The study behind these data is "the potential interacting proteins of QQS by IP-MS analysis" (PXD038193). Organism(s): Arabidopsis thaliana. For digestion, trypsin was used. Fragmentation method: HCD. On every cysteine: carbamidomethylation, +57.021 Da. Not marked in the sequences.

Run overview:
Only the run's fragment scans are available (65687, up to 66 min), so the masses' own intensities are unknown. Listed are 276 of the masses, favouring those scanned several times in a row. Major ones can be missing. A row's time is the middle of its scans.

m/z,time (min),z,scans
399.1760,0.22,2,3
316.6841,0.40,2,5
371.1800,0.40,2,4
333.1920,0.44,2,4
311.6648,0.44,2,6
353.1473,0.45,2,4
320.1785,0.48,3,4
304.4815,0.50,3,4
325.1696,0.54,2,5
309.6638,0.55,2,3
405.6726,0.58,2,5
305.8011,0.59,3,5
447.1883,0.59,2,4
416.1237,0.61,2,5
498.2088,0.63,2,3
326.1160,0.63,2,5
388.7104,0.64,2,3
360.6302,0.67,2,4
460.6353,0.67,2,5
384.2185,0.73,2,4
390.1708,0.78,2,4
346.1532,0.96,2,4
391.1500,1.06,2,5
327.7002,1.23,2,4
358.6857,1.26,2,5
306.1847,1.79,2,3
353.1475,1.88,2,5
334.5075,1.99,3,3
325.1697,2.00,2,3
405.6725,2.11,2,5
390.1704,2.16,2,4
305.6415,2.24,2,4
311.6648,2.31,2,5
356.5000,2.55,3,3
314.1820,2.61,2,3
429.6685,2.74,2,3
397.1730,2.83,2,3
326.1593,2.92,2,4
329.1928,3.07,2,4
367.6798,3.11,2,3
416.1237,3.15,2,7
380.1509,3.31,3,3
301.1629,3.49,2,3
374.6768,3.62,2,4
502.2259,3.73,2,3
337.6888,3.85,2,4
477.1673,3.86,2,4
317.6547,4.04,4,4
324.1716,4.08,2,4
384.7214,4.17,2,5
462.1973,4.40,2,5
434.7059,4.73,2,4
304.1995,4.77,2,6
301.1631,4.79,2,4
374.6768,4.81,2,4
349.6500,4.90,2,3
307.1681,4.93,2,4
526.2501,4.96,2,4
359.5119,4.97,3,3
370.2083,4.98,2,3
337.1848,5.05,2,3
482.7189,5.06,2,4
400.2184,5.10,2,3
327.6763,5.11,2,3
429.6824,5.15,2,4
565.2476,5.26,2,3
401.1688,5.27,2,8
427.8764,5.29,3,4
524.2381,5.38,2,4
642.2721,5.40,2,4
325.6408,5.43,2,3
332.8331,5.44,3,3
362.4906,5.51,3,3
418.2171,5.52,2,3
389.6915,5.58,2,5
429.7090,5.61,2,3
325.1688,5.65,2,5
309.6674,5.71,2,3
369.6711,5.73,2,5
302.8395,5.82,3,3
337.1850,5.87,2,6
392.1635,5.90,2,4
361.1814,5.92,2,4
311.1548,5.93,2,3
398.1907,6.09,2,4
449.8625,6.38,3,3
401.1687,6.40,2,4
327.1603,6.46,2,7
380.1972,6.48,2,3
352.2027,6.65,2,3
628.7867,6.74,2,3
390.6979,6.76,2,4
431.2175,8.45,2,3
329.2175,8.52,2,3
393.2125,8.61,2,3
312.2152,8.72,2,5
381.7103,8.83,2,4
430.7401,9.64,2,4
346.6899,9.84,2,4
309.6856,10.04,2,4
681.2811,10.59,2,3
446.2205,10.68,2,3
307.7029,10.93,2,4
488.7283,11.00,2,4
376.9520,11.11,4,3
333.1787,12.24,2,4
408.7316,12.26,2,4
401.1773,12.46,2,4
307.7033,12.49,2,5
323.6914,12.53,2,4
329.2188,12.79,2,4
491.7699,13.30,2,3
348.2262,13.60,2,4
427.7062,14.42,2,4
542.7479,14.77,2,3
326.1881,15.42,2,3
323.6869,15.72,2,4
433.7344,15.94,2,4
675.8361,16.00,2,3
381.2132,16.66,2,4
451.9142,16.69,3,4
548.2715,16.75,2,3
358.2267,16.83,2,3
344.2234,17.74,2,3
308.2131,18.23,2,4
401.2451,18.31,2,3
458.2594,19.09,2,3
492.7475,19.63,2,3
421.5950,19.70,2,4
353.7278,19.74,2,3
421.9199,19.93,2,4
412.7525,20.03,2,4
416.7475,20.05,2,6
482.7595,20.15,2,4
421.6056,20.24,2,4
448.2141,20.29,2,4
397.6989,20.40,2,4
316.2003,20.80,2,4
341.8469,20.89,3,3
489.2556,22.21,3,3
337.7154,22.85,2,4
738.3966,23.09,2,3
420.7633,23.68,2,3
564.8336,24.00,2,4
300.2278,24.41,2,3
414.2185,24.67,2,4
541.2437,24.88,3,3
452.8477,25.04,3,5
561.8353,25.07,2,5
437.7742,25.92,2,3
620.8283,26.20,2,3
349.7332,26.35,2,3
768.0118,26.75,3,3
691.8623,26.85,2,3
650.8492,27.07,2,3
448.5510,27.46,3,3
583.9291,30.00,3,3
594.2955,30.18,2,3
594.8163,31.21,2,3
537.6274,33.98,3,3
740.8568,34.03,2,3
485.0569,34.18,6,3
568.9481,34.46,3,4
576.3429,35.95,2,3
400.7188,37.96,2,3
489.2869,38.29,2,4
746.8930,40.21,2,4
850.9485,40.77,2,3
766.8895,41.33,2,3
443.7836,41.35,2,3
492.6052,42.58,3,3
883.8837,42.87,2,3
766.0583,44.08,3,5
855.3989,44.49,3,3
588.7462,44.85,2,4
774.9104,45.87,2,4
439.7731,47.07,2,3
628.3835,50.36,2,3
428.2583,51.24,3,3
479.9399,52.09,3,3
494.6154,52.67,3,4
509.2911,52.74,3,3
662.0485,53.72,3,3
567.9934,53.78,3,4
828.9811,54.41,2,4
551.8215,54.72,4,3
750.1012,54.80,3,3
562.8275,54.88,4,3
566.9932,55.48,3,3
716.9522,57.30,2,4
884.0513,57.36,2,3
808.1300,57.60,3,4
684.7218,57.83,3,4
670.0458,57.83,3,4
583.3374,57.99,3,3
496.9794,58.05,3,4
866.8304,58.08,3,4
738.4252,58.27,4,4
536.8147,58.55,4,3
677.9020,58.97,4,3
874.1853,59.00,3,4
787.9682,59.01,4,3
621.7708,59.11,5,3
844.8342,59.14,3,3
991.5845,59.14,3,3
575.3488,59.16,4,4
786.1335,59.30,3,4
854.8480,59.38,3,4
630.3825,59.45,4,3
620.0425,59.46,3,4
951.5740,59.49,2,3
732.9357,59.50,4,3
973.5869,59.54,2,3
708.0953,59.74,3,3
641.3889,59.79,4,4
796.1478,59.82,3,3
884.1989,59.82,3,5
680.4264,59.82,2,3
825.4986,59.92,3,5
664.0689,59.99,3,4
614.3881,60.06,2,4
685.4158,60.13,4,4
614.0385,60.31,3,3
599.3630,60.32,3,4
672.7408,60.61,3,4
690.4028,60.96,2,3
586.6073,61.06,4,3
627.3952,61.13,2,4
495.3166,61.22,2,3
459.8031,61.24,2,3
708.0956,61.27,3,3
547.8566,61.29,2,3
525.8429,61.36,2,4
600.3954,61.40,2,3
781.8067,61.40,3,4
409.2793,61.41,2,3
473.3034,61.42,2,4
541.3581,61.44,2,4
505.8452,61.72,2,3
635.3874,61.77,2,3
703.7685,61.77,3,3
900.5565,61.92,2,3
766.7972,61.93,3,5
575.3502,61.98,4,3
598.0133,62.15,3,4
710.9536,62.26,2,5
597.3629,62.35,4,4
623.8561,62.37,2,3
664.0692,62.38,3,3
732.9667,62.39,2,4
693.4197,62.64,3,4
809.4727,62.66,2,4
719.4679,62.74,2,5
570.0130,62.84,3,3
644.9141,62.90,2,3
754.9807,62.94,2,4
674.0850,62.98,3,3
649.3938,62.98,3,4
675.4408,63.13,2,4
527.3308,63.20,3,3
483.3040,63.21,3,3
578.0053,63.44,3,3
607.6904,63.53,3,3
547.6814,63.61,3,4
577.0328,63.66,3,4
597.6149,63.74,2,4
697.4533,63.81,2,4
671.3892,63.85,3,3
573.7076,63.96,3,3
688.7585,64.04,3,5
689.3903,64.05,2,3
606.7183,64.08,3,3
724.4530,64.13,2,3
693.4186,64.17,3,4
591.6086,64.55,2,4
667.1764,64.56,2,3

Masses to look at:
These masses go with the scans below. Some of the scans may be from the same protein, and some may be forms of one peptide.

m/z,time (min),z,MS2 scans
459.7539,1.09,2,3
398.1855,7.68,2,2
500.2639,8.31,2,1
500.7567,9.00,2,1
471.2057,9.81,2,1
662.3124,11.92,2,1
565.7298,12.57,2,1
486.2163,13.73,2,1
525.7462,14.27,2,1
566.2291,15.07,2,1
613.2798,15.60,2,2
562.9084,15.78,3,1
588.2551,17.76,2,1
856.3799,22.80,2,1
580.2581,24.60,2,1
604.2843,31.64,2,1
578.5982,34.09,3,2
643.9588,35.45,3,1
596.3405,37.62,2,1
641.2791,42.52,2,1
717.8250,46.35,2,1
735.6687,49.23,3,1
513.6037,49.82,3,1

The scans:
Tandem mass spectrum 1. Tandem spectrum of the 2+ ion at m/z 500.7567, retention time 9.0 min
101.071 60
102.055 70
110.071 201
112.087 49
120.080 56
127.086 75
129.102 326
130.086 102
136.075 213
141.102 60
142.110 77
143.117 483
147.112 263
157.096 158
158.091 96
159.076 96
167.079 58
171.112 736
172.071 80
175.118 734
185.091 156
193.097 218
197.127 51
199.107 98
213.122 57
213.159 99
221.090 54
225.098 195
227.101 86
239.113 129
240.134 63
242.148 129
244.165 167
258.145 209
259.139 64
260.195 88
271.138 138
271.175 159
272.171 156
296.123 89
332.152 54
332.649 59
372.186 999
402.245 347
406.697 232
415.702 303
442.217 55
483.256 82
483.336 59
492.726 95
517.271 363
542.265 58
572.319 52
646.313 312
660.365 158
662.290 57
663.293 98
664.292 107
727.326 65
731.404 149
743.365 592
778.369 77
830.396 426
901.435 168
Peak assignments:
- 175.118: y(1) +R
- 402.245: y(4) +GAV
- 517.271: y(5) +N[Deamidated]
- 259.139: y(5)(2+)
- 646.313: y(6) +E
- 743.365: y(7) +P
- 372.186: y(7)(2+)
- 830.396: y(8) +S
- 415.702: y(8)(2+)
- 901.435: y(9) +A
- 171.112: b(2) +VA
- 258.145: b(3) +S
- 727.326: b(8)
- 158.091: y(1)-NH3
- 406.697: y(8)-H2O(2+)
- 442.217: y(9)-H2O(2+)
- 240.134: b(3)-H2O
- 143.117: a(2)
- 157.096: int. SP-CO
- 159.076: int. AS
- 167.079: int. SP-H2O
- 185.091: int. SP
- 199.107: int. PE-CO
- 227.101: int. PE
- 102.055: imm. E
- 112.087: imm. R-NH3
Plausible peptides: {"VASPEN[Deamidated]GAVR": "99%"}
From: Serine/arginine-rich splicing factor RS41 (RS41, P92966)

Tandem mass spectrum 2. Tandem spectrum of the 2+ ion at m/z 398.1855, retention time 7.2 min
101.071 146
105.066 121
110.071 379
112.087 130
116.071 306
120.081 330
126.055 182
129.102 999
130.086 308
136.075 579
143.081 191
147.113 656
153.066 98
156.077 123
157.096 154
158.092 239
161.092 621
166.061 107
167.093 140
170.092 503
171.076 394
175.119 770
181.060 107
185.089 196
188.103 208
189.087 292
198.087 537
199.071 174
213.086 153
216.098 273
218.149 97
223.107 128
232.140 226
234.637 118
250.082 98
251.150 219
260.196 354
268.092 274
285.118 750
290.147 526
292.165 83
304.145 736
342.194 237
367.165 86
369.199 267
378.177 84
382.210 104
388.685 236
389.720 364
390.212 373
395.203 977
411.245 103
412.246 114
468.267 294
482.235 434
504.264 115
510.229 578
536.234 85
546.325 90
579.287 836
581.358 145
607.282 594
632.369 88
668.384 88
Peak assignments:
- 175.119: y(1) +R
- 232.140: y(2) +G
- 395.203: y(3) +Y
- 510.229: y(4) +D
- 607.282: y(5) +P
- 304.145: y(5)(2+)
- 189.087: b(2) +TS
- 158.092: y(1)-NH3
- 378.177: y(3)-NH3
- 171.076: b(2)-H2O
- 161.092: a(2)
- 112.087: imm. R-NH3
- 136.075: imm. Y
Plausible peptides: {"TSPDYGR": "99%"}
From: Serine/arginine-rich splicing factor RS41 (RS41, P92966) (or a close relative)

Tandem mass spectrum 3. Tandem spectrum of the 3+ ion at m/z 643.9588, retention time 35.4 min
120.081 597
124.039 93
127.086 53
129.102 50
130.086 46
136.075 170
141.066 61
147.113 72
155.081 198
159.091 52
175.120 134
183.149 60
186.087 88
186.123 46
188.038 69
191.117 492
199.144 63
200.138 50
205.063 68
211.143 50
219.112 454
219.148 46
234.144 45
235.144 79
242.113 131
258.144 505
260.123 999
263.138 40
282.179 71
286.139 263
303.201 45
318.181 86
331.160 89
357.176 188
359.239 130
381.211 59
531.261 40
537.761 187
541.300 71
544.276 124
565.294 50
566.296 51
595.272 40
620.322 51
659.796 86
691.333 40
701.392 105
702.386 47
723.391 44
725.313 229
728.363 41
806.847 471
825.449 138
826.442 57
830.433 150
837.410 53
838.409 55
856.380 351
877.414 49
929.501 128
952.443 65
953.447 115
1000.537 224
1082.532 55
Peak assignments:
- 175.120: y(1) +R
- 359.239: y(3) +AI
- 537.761: y(9)(2+)
- 595.272: y(10)(2+) +D
- 659.796: y(11)(2+) +E
- 725.313: y(12)(2+) +M
- 806.847: y(13)(2+) +Y
- 856.380: y(14)(2+) +V
- 219.112: b(2) +AF
- 318.181: b(3) +V
- 191.117: a(2)
- 120.081: imm. F
- 136.075: imm. Y
Plausible peptides: {"AFVYMEDERDAEDAIR": "99%"}
From: Serine/arginine-rich splicing factor RS41 (RS41, P92966) (or a close relative)

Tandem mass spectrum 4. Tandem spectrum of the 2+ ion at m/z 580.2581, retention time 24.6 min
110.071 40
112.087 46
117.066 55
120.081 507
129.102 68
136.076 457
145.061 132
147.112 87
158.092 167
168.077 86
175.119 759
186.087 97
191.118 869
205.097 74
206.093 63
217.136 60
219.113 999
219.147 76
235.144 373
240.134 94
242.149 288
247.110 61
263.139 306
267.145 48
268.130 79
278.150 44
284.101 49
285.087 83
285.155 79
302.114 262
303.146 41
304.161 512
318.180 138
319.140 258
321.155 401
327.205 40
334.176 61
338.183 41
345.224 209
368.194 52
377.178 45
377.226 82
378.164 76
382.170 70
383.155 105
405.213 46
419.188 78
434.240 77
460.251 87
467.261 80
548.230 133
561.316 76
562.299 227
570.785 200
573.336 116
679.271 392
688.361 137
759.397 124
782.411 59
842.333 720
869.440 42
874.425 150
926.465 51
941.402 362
Against scan 3, this peptide measures about 770.35 Da lighter. The peaks in common include scan 3's b(2), b(3) and y(1).
Peak assignments:
- 175.119: y(1) +R
- 304.161: y(2) +E
- 419.188: y(3) +D
- 548.230: y(4) +E
- 679.271: y(5) +M
- 842.333: y(6) +Y
- 941.402: y(7) +V
- 219.113: b(2) +AF
- 318.180: b(3) +V
- 158.092: y(1)-NH3
- 191.118: a(2)
- 235.144: int. VY-CO
- 263.139: int. VY
- 112.087: imm. R-NH3
- 120.081: imm. F
- 136.076: imm. Y
Plausible peptides: {"AFVYMEDER": "99%"}
From: Serine/arginine-rich splicing factor RS41 (RS41, P92966) (or a close relative)

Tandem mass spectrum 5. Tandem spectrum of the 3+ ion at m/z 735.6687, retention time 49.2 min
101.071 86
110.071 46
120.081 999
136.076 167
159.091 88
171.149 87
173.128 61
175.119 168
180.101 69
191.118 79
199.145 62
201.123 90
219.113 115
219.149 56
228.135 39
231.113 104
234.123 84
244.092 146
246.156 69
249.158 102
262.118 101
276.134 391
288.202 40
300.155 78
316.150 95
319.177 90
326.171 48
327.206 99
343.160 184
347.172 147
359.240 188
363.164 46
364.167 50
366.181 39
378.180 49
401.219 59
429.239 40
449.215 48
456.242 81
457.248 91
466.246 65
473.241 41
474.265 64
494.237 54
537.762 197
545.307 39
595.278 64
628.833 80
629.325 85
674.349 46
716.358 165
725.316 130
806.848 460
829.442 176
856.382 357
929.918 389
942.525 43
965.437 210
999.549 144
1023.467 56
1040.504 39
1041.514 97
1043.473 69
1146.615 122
Relative to scan 3, this peptide measures about 275.13 Da heavier. Shared peaks include scan 3's y(1), y(3), y(9)(2+), y(10)(2+), y(12)(2+), y(13)(2+) and y(14)(2+). Shifted by that mass: that scan's b(2) to 494.237 (b(5) here).
Peak assignments:
- 175.119: y(1) +R
- 288.202: y(2) +I
- 359.240: y(3) +A
- 474.265: y(4) +D
- 674.349: y(6) +AE
- 473.241: y(8)(2+) +RD
- 537.762: y(9)(2+) +E
- 595.278: y(10)(2+) +D
- 725.316: y(12)(2+) +ME
- 806.848: y(13)(2+) +Y
- 856.382: y(14)(2+) +V
- 929.918: y(15)(2+) +F
- 965.437: y(16)(2+) +A
- 276.134: b(3) +AGF
- 347.172: b(4) +A
- 494.237: b(5) +F
- 101.071: a(2)
- 319.177: a(4)
- 466.246: a(5)
- 191.118: int. FA-CO
- 219.113: int. FA
- 300.155: int. DAI
- 366.181: int. FAF
- 120.081: imm. F
- 136.076: imm. Y
Plausible peptides: {"AGFAFVYMEDERDAEDAIR": "99%"}
From: Serine/arginine-rich splicing factor RS41 (RS41, P92966) (or a close relative)

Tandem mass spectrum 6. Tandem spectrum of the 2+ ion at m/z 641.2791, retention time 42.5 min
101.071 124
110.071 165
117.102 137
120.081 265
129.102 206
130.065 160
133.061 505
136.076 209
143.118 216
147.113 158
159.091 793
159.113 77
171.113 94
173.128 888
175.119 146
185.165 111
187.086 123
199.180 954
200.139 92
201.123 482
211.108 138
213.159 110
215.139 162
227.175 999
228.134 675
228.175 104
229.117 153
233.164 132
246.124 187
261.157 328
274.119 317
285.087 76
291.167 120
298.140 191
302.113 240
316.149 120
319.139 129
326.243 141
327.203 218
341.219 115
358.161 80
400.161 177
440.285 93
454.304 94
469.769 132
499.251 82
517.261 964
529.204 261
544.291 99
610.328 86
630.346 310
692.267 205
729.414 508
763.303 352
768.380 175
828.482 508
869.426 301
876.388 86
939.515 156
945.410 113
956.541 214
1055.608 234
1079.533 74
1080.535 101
Peak assignments:
- 133.061: y(1) +N
- 319.139: y(2) +W
- 400.161: b(3) +DFH
- 529.204: b(4) +E
- 692.267: b(5) +Y
- 763.303: b(6) +A
- 876.388: b(7) +I
- 302.113: y(2)-NH3
- 945.410: b(8)-H2O
- 110.071: imm. H
- 120.081: imm. F
- 136.076: imm. Y
- 159.091: imm. W
Plausible peptides: {"DFHEYAISWN": "99%"}
From: Probable xyloglucan endotransglucosylase/hydrolase protein 7 (XTH7, Q8LER3)

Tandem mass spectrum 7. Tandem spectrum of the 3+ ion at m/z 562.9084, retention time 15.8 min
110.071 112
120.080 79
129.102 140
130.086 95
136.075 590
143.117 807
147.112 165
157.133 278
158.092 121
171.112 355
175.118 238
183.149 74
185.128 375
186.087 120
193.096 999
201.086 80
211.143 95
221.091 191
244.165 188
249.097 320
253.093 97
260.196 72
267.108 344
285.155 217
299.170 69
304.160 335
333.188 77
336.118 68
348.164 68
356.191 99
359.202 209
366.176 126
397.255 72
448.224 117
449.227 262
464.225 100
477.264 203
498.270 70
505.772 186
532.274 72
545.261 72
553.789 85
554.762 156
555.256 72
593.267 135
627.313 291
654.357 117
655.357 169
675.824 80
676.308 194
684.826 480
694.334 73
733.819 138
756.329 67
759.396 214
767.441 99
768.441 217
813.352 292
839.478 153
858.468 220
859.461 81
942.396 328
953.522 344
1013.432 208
Peak assignments:
- 175.118: y(1) +R
- 359.202: y(3) +PS
- 554.762: y(9)(2+)
- 676.308: y(12)(2+) +GAD
- 733.819: y(13)(2+) +D
- 221.091: b(2) +GY
- 336.118: b(3) +D
- 158.092: y(1)-NH3
- 505.772: y(9)-H3PO4(2+)
- 627.313: y(12)-H3PO4(2+)
- 684.826: y(13)-H3PO4(2+)
- 193.096: a(2)
- 136.075: imm. Y
Plausible peptides: {"GYDGADSPIRES[Phospho]PSR": "35%", "GYDGADSPLRES[Phospho]PSR": "35%", "GYDGADS[Phospho]PIRESPSR": "15%"}
From: Serine/arginine-rich splicing factor RS41 (RS41, P92966), if the peptide is right

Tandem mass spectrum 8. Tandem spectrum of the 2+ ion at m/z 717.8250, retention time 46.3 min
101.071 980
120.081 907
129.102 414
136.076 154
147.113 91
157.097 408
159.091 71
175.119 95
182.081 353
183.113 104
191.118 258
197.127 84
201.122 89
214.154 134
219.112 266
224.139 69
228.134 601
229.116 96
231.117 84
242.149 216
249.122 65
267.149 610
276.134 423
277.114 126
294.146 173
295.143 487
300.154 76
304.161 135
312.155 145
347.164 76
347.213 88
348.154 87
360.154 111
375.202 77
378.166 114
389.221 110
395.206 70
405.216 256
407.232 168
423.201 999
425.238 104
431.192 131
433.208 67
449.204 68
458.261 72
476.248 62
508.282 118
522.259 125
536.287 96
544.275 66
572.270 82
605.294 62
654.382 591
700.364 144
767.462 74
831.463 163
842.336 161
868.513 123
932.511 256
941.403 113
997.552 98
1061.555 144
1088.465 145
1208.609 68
Compared with scan 4, this peptide measures about 275.13 Da heavier. The peaks in common include that scan's y(1), y(2), y(6) and y(7).
Peak assignments:
- 175.119: y(1) +R
- 304.161: y(2) +E
- 842.336: y(6)
- 941.403: y(7) +V
- 1088.465: y(8) +F
- 276.134: b(3) +AGF
- 101.071: a(2)
- 423.201: int. GFAF
- 120.081: imm. F
- 136.076: imm. Y
Plausible peptides: {"AGFAFVYMEDER": "99%"}
From: Serine/arginine-rich splicing factor RS41 (RS41, P92966) (or a close relative)
Further peaks fit a co-eluting peptide: GVAFETIPVDLM[Oxidation]K, charge 2, m/z 718.38; its peaks: y(1) 147.113, b(2) 157.097, b(3) 228.134, y(2) 294.146, b(4) 375.202, y(3) 407.232, y(4) 522.259, b(6) 605.294, y(7) 831.463, y(8) 932.511, y(9) 1061.555

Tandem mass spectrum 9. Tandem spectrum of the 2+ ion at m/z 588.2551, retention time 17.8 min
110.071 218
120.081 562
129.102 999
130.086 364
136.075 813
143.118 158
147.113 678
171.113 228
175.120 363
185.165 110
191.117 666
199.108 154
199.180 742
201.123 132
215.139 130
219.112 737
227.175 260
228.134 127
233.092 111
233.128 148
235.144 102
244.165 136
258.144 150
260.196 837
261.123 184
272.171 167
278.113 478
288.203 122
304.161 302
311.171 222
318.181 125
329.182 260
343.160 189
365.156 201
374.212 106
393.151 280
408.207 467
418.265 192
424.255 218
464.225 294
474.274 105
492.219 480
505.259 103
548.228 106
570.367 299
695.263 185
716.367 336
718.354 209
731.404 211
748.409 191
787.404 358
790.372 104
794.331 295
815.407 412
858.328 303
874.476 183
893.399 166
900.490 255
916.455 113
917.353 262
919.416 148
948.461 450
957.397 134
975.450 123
Against scan 4, the neutral mass is about 15.99 Da heavier. Recurring here: scan 4's b(2), b(3), y(1), y(2) and y(4). Moved by the same mass: scan 4's y(5) to 695.263, y(6) to 858.328, y(7) to 957.397.
Peak assignments:
- 175.120: y(1) +R
- 304.161: y(2) +E
- 548.228: y(4) +ED
- 695.263: y(5) +M[Oxidation]
- 858.328: y(6) +Y
- 957.397: y(7) +V
- 219.112: b(2) +AF
- 318.181: b(3) +V
- 794.331: y(6)-CH4SO
- 893.399: y(7)-CH4SO
- 191.117: a(2)
- 120.081: imm. F
- 136.075: imm. Y
Plausible peptides: {"AFVYM[Oxidation]EDER": "99%"}
From: Serine/arginine-rich splicing factor RS41 (RS41, P92966) (or a close relative)

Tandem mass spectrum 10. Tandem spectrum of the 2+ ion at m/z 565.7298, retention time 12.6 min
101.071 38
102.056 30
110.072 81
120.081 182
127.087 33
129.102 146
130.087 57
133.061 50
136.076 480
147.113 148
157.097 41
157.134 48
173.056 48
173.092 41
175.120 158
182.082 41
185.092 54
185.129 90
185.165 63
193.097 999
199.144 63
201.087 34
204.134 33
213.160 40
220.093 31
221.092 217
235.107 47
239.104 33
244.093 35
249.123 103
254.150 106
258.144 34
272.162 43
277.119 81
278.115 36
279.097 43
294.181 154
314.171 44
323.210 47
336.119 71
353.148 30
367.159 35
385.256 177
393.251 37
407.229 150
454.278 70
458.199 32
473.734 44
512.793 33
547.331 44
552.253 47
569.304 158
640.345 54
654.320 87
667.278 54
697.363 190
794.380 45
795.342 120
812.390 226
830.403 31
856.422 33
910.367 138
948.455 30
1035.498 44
Peak assignments:
- 175.120: y(1) +R
- 385.256: y(3) +PI
- 552.253: y(4) +S[Phospho]
- 667.278: y(5) +D
- 795.342: y(7) +GA
- 910.367: y(8) +D
- 221.092: b(2) +GY
- 336.119: b(3) +D
- 454.278: y(4)-H3PO4
- 569.304: y(5)-H3PO4
- 640.345: y(6)-H3PO4
- 697.363: y(7)-H3PO4
- 812.390: y(8)-H3PO4
- 193.097: a(2)
- 173.056: int. DG
- 244.093: int. DGA
- 279.097: int. YD
- 136.076: imm. Y
Plausible peptides: {"GYDGADS[Phospho]PIR": "50%", "GYDGADS[Phospho]PLR": "50%"}
These differ only by I and L, which have the same mass.
From: Serine/arginine-rich splicing factor RS41 (RS41, P92966)

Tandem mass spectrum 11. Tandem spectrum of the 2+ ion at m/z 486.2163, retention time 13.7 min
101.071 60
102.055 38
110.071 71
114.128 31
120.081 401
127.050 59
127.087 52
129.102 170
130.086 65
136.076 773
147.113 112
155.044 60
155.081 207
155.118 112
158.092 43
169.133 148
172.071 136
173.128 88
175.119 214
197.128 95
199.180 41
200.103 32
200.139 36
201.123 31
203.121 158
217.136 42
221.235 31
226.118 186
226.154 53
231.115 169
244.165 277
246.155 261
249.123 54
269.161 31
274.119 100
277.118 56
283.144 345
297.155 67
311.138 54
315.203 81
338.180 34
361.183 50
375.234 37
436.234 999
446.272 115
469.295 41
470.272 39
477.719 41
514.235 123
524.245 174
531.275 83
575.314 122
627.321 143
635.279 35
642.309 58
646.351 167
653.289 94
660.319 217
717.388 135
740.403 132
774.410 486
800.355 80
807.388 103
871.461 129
Peak assignments:
- 175.119: y(1) +R
- 246.155: y(2) +A
- 361.183: y(3) +D
- 524.245: y(4) +Y
- 653.289: y(5) +E
- 800.355: y(6) +F
- 172.071: b(2) +GN
- 158.092: y(1)-NH3
- 635.279: y(5)-H2O
- 155.044: b(2)-NH3
- 102.055: imm. E
- 120.081: imm. F
- 136.076: imm. Y
Plausible peptides: {"GNFEYDAR": "99%"}
From: Serine/arginine-rich splicing factor RS41 (RS41, P92966) (or a close relative)

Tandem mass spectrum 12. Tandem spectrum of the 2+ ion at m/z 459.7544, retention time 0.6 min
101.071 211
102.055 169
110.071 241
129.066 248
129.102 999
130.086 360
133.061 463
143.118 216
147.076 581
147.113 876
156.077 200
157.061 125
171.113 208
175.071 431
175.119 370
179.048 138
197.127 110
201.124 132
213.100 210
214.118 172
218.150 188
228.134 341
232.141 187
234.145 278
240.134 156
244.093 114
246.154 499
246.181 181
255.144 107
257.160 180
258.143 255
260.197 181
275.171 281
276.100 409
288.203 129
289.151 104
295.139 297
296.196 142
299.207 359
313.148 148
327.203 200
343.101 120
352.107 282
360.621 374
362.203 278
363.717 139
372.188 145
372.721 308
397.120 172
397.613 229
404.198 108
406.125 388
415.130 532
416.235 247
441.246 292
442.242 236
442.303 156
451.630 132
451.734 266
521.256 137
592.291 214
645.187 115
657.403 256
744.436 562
Peak assignments:
- 147.113: y(1) +K
- 234.145: y(2) +S
- 657.403: y(6)
- 744.436: y(7) +S
- 372.721: y(7)(2+)
- 416.235: y(8)(2+) +S
- 175.071: b(2) +SS
- 129.102: y(1)-H2O
- 130.086: y(1)-NH3
- 363.717: y(7)-H2O(2+)
- 157.061: b(2)-H2O
- 244.093: b(3)-H2O
- 147.076: a(2)
- 240.134: int. SGL-H2O
- 258.143: int. SGL
Plausible peptides: {"SSSGLRPSK": "99%"}
From: Serine/arginine-rich splicing factor RS41 (RS41, P92966)

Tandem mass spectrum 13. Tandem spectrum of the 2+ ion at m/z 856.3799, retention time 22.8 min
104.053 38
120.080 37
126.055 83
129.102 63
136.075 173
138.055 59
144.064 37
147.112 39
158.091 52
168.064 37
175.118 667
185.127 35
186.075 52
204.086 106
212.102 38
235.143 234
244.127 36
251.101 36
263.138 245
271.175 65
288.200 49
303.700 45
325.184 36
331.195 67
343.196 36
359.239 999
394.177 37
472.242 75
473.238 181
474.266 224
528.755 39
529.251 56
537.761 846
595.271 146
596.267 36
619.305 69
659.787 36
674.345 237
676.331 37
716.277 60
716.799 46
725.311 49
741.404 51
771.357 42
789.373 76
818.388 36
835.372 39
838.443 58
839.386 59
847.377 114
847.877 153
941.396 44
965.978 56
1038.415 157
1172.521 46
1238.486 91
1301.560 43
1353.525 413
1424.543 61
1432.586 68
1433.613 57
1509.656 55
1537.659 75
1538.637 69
Against scan 3, this peptide measures about 218.11 Da lighter. Shared peaks include that scan's y(1), y(3), y(9)(2+), y(10)(2+), y(11)(2+) and y(12)(2+).
Peak assignments:
- 175.118: y(1) +R
- 288.200: y(2) +I
- 359.239: y(3) +A
- 474.266: y(4) +D
- 674.345: y(6) +AE
- 789.373: y(7) +D
- 473.238: y(8)(2+) +R
- 537.761: y(9)(2+) +E
- 595.271: y(10)(2+) +D
- 659.787: y(11)(2+) +E
- 725.311: y(12)(2+) +M
- 263.138: b(2) +VY
- 394.177: b(3) +M
- 1038.415: b(8)
- 1238.486: b(10) +AE
- 1353.525: b(11) +D
- 1424.543: b(12) +A
- 1537.659: b(13) +I
- 158.091: y(1)-NH3
- 271.175: y(2)-NH3
- 771.357: y(7)-H2O
- 528.755: y(9)-H2O(2+)
- 529.251: y(9)-NH3(2+)
- 1172.521: y(10)-NH3
- 1301.560: y(11)-NH3
- 1432.586: y(12)-NH3
- 716.799: y(12)-NH3(2+)
- 235.143: a(2)
- 1509.656: a(13)
- 847.377: p-H2O(2+)
- 847.877: p-NH3(2+)
- 185.127: int. AI
- 104.053: imm. M
- 136.075: imm. Y
Plausible peptides: {"VYMEDERDAEDAIR": "99%"}
From: Serine/arginine-rich splicing factor RS41 (RS41, P92966) (or a close relative)

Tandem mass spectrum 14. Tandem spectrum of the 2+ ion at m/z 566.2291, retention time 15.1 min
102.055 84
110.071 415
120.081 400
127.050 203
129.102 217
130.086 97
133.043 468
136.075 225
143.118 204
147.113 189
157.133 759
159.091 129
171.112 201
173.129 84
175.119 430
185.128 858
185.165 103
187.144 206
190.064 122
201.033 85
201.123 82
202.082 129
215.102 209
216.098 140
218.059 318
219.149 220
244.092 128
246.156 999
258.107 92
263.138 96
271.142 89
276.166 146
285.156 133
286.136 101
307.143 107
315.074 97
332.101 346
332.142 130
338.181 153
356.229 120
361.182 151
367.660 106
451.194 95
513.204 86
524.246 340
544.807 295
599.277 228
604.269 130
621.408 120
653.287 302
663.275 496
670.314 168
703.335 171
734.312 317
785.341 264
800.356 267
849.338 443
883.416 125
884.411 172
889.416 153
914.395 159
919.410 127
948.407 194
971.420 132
Compared with scan 11, this peptide measures about 160.03 Da heavier. Shared peaks include scan 11's y(1), y(2), y(3), y(4), y(5) and y(6). Shifted by that mass: that scan's b(2) to 332.101 (b(3) here).
Peak assignments:
- 175.119: y(1) +R
- 246.156: y(2) +A
- 361.182: y(3) +D
- 524.246: y(4) +Y
- 653.287: y(5) +E
- 800.356: y(6) +F
- 914.395: y(7) +N
- 971.420: y(8) +G
- 218.059: b(2) +CG
- 332.101: b(3) +N
- 315.074: b(3)-NH3
- 133.043: a(1)
- 190.064: a(2)
- 102.055: imm. E
- 120.081: imm. F
- 136.075: imm. Y
Plausible peptides: {"CGNFEYDAR": "99%"}
From: Serine/arginine-rich splicing factor RS41 (RS41, P92966) (or a close relative)

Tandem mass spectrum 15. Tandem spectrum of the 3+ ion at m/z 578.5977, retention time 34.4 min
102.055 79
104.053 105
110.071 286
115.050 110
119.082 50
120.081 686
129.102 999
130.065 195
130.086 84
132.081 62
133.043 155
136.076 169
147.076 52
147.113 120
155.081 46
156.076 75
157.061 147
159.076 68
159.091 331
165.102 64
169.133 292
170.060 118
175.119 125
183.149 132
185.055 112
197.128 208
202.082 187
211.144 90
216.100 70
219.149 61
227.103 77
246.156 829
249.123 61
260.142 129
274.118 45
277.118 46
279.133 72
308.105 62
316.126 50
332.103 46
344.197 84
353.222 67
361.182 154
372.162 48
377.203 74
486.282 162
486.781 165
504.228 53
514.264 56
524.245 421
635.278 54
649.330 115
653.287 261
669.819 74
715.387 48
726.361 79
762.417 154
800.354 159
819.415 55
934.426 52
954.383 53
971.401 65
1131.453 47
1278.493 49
Compared with scan 14, this peptide measures about 602.33 Da heavier. The peaks in common include that scan's y(1), y(2), y(3), y(4), y(5) and y(6). Shifted by that mass: scan 14's b(3) to 934.426 (b(8) here).
Peak assignments:
- 175.119: y(1) +R
- 246.156: y(2) +A
- 361.182: y(3) +D
- 524.245: y(4) +Y
- 653.287: y(5) +E
- 800.354: y(6) +F
- 1131.453: y(9) +CGN
- 260.142: b(2) +MK
- 934.426: b(8)
- 635.278: y(5)-H2O
- 954.383: y(8)-NH3
- 332.103: int. CGN
- 344.197: int. PVF
- 504.228: int. PVFC
- 102.055: imm. E
- 104.053: imm. M
- 120.081: imm. F
- 133.043: imm. C(cam)
- 136.076: imm. Y
Plausible peptides: {"MKPVFCGNFEYDAR": "99%"}
From: Serine/arginine-rich splicing factor RS41 (RS41, P92966) (or a close relative)

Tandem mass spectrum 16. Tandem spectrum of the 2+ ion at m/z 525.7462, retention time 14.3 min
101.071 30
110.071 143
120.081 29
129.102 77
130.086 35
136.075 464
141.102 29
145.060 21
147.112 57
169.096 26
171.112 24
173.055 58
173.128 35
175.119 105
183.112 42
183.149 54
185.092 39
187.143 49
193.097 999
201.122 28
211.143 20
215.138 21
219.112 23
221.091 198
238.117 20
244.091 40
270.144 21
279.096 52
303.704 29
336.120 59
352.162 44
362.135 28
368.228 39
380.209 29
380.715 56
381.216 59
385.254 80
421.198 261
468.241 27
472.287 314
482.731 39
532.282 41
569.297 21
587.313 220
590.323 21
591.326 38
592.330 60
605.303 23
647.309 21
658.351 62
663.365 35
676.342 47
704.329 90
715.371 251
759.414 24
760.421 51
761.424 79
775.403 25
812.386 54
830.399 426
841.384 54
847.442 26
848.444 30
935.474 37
Peak assignments:
- 175.119: y(1) +R
- 385.254: y(3) +PI
- 472.287: y(4) +S
- 587.313: y(5) +D
- 658.351: y(6) +A
- 715.371: y(7) +G
- 830.399: y(8) +D
- 221.091: b(2) +GY
- 336.120: b(3) +D
- 368.228: y(3)-NH3
- 569.297: y(5)-H2O
- 812.386: y(8)-H2O
- 193.097: a(2)
- 145.060: int. DG-CO
- 173.055: int. DG
- 183.149: int. PI-CO
- 185.092: int. SP
- 211.143: int. PI
- 244.091: int. DGA
- 279.096: int. YD
- 136.075: imm. Y
Plausible peptides: {"GYDGADSPIR": "50%", "GYDGADSPLR": "50%"}
These differ only by I and L, which have the same mass.
From: Serine/arginine-rich splicing factor RS41 (RS41, P92966)

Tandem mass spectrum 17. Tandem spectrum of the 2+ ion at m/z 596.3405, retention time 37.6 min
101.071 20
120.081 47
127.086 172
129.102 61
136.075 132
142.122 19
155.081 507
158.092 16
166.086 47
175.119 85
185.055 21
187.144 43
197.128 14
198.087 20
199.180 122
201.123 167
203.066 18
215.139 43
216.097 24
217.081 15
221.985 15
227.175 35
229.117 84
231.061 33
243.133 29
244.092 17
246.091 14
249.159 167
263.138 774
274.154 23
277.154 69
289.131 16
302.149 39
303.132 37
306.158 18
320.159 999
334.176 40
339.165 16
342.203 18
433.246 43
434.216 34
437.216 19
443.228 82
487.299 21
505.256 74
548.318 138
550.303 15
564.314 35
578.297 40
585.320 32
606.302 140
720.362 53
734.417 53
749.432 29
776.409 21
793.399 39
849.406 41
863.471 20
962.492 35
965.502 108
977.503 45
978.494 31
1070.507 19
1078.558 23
Peak assignments:
- 175.119: y(1) +R
- 487.299: y(4) +AQL
- 749.432: y(6) +YV
- 965.502: y(8) +SE
- 227.175: b(2) +LI
- 606.302: b(5) +SEY
- 776.409: b(7) +VA
- 158.092: y(1)-NH3
- 199.180: a(2)
- 101.071: imm. Q
- 136.075: imm. Y
Plausible peptides: {"LISEYVAQLR": "90%"}
From: Ferritin-4, chloroplastic (FER4, Q9S756)
Further peaks fit a co-eluting peptide: DILEGDPYLR, charge 2, m/z 595.81; its peaks: b(2) 229.117, b(3) 342.203, y(4) 548.318, y(6) 720.362, y(7) 849.406, y(8) 962.492

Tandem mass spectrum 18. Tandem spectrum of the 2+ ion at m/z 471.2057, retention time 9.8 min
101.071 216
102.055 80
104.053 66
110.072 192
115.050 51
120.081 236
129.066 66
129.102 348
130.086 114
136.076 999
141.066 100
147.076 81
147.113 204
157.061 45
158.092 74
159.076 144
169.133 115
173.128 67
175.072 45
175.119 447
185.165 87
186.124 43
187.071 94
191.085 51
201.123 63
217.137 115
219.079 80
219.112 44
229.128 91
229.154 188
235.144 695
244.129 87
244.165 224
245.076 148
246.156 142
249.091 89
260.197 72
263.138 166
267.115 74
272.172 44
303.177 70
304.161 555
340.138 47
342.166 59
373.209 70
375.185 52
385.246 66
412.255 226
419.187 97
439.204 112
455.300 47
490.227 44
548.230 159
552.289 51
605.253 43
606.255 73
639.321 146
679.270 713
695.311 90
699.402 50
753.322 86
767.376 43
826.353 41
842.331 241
Relative to scan 4, the neutral mass is about 218.10 Da lighter. Shared peaks include scan 4's y(1), y(2), y(3), y(4), y(5) and y(6).
Peak assignments:
- 175.119: y(1) +R
- 304.161: y(2) +E
- 419.187: y(3) +D
- 548.230: y(4) +E
- 679.270: y(5) +M
- 340.138: y(5)(2+)
- 842.331: y(6) +Y
- 263.138: b(2) +VY
- 158.092: y(1)-NH3
- 235.144: a(2)
- 245.076: int. ED
- 102.055: imm. E
- 104.053: imm. M
- 136.076: imm. Y
Plausible peptides: {"VYMEDER": "99%"}
From: Serine/arginine-rich splicing factor RS41 (RS41, P92966) (or a close relative)

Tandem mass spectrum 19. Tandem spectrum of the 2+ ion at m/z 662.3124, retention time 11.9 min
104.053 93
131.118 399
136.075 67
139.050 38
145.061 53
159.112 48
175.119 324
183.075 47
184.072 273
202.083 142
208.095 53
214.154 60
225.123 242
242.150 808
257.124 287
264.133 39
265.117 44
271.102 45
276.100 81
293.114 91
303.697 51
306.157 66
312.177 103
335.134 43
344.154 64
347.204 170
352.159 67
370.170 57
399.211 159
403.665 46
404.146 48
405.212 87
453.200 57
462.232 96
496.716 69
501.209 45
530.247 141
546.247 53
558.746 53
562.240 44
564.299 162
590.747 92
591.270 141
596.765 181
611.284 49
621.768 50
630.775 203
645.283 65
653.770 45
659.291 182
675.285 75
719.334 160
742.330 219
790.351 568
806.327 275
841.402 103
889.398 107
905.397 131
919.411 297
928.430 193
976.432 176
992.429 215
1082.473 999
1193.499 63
Peak assignments:
- 175.119: y(1) +R
- 347.204: y(3) +AT
- 462.232: y(4) +D
- 591.270: y(5) +E
- 719.334: y(6) +Q
- 919.411: y(8) +EA
- 1082.473: y(9) +Y
- 242.150: b(2) +IQ
- 405.212: b(3) +Y
- 1193.499: y(10)-NH3
- 596.765: y(10)-H2O(2+)
- 225.123: b(2)-NH3
- 214.154: a(2)
- 136.075: imm. Y
Plausible peptides: {"IQYEAQEDATR": "99%"}
From: Serine/arginine-rich splicing factor RS41 (RS41, P92966) (or a close relative)

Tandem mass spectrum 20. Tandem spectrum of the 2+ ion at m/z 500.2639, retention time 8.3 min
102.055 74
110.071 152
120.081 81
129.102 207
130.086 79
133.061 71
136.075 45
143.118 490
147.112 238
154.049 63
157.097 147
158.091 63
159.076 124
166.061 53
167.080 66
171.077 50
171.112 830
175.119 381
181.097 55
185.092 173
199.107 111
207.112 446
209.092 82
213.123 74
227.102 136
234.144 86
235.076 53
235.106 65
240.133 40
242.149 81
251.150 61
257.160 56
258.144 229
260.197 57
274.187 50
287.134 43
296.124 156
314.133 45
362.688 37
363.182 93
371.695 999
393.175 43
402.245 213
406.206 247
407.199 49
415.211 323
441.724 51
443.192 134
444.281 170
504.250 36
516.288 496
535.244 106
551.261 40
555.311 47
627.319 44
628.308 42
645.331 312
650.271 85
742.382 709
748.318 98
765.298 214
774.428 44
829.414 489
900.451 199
Relative to scan 1, this peptide measures about 0.99 Da lighter. The peaks in common include that scan's b(2), b(3), y(1) and y(4). Moved by the same mass, divided by the ion's charge: scan 1's y(5) to 516.288, y(6) to 645.331, y(7) to 742.382, y(7)(2+) to 371.695, y(8) to 829.414.
Peak assignments:
- 175.119: y(1) +R
- 274.187: y(2) +V
- 402.245: y(4) +GA
- 516.288: y(5) +N
- 645.331: y(6) +E
- 742.382: y(7) +P
- 371.695: y(7)(2+)
- 829.414: y(8) +S
- 415.211: y(8)(2+)
- 900.451: y(9) +A
- 171.112: b(2) +VA
- 258.144: b(3) +S
- 158.091: y(1)-NH3
- 257.160: y(2)-NH3
- 627.319: y(6)-H2O
- 628.308: y(6)-NH3
- 362.688: y(7)-H2O(2+)
- 363.182: y(7)-NH3(2+)
- 406.206: y(8)-H2O(2+)
- 441.724: y(9)-H2O(2+)
- 240.133: b(3)-H2O
- 143.118: a(2)
- 157.097: int. SP-CO
- 159.076: int. AS
- 167.080: int. SP-H2O
- 185.092: int. SP
- 199.107: int. PE-CO
- 209.092: int. PE-H2O
- 227.102: int. PE
- 296.124: int. SPE-H2O
- 314.133: int. SPE
- 102.055: imm. E
Plausible peptides: {"VASPENGAVR": "99%"}
From: Serine/arginine-rich splicing factor RS41 (RS41, P92966)

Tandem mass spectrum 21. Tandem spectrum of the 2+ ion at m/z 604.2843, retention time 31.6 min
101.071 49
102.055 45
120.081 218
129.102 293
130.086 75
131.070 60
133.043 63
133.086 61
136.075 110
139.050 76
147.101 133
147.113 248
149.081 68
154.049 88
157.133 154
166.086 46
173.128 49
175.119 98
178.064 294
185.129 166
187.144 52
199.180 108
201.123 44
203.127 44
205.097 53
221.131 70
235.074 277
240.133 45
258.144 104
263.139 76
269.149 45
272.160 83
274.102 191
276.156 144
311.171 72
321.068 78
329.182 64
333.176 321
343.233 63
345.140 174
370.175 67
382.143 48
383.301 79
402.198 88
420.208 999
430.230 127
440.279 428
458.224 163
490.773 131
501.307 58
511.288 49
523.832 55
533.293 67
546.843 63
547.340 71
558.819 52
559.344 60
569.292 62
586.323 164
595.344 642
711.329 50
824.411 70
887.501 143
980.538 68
Peak assignments:
- 147.113: y(1) +K
- 887.501: y(9)
- 321.068: b(2) +CC
- 129.102: y(1)-H2O
- 130.086: y(1)-NH3
- 133.043: a(1)
Plausible peptides: {"CCPSALAAVMK": "60%"}
From: Serine/threonine-protein kinase 52 (CBC2, Q9FGB1), if the peptide is right

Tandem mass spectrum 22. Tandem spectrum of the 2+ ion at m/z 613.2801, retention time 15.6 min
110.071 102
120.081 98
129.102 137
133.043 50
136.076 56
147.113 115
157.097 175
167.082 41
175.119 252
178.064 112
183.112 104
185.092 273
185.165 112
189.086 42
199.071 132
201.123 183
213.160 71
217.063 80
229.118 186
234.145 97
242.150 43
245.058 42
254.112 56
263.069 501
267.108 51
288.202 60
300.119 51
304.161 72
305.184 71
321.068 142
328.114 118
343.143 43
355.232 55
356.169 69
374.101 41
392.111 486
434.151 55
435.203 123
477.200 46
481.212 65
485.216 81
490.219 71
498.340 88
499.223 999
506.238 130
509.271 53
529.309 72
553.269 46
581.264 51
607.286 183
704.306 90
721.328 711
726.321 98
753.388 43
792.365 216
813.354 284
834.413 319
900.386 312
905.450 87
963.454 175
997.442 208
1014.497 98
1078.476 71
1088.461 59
Peak assignments:
- 147.113: y(1) +K
- 234.145: y(2) +S
- 305.184: y(3) +A
- 509.271: y(5) +GF
- 726.321: y(7) +GC
- 813.354: y(8) +S
- 900.386: y(9) +S
- 997.442: y(10) +P
- 499.223: y(10)(2+)
- 229.118: b(2) +LD
- 129.102: y(1)-H2O
- 490.219: y(10)-H2O(2+)
- 201.123: a(2)
- 300.119: int. DPS
- 120.081: imm. F
- 133.043: imm. C(cam)
Plausible peptides: {"LDPSSGCGFASK": "99%"}
From: Probable xyloglucan endotransglucosylase/hydrolase protein 7 (XTH7, Q8LER3)

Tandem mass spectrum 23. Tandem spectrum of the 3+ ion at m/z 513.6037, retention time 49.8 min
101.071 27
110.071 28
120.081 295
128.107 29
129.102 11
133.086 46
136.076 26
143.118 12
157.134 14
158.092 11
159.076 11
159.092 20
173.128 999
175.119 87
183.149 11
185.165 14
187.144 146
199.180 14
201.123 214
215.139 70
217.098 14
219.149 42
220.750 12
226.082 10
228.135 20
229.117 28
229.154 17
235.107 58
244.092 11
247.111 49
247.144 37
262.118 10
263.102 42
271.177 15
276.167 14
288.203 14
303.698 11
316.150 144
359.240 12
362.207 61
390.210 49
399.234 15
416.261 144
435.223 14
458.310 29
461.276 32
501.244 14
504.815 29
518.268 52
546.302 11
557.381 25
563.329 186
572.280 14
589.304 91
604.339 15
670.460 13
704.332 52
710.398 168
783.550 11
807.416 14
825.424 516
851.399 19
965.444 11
Peak assignments:
- 175.119: y(1) +R
- 276.167: y(2) +T
- 390.210: y(3) +N
- 518.268: y(4) +Q
- 589.304: y(5) +A
- 704.332: y(6) +D
- 851.399: y(7) +F
- 965.444: y(8) +N
- 215.139: b(2) +TL
- 362.207: b(3) +F
- 461.276: b(4) +V
- 158.092: y(1)-NH3
- 501.244: y(4)-NH3
- 572.280: y(5)-NH3
- 187.144: a(2)
- 101.071: imm. Q
- 120.081: imm. F
Plausible peptides: {"TLFVINFDAQNTR": "99%"}
From: Serine/arginine-rich splicing factor RS41 (RS41, P92966)

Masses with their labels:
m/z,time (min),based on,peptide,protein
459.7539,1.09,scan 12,SSSGLRPSK,RS41
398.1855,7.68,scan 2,TSPDYGR,RS41 (or a close relative)
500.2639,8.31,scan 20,VASPENGAVR,RS41
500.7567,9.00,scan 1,VASPEN[Deamidated]GAVR,RS41
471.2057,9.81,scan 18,VYMEDER,RS41 (or a close relative)
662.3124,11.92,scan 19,IQYEAQEDATR,RS41 (or a close relative)
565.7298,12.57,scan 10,GYDGADS[Phospho]PIR (I or L uncertain),RS41
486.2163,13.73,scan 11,GNFEYDAR,RS41 (or a close relative)
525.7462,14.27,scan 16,GYDGADSPIR (I or L uncertain),RS41
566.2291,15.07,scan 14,CGNFEYDAR,RS41 (or a close relative)
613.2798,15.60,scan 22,LDPSSGCGFASK,XTH7
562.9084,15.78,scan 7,GYDGADSPIRES[Phospho]PSR (only a guess),"RS41, if the peptide is right"
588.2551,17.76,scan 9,AFVYM[Oxidation]EDER,RS41 (or a close relative)
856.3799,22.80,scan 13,VYMEDERDAEDAIR,RS41 (or a close relative)
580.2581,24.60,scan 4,AFVYMEDER,RS41 (or a close relative)
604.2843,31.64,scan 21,CCPSALAAVMK (uncertain),"CBC2, if the peptide is right"
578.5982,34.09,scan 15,MKPVFCGNFEYDAR,RS41 (or a close relative)
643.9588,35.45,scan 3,AFVYMEDERDAEDAIR,RS41 (or a close relative)
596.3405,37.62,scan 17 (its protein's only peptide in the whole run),LISEYVAQLR,FER4 (rests on one peptide)
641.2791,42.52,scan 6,DFHEYAISWN,XTH7
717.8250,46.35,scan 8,AGFAFVYMEDER,RS41 (or a close relative)
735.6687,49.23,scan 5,AGFAFVYMEDERDAEDAIR,RS41 (or a close relative)
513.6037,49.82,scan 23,TLFVINFDAQNTR,RS41

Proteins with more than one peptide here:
- Scans 1, 2, 3, 4, 5, 8, 9, 10, 11, 12, 13, 14, 15, 16, 18, 19, 20 and 23: 15 peptides of Serine/arginine-rich splicing factor RS41 (RS41, P92966). These scans cover residues 1-14, 35-53, 88-109, 135-145, 219-225, 252-261 and 336-345 of its 356 residues. 11 of the peptides could also come from a close relative. Scan 7 may belong here too.
- Scans 6 and 22: 2 peptides of Probable xyloglucan endotransglucosylase/hydrolase protein 7 (XTH7, Q8LER3). These scans cover residues 60-71 and 150-159 of its 293 residues.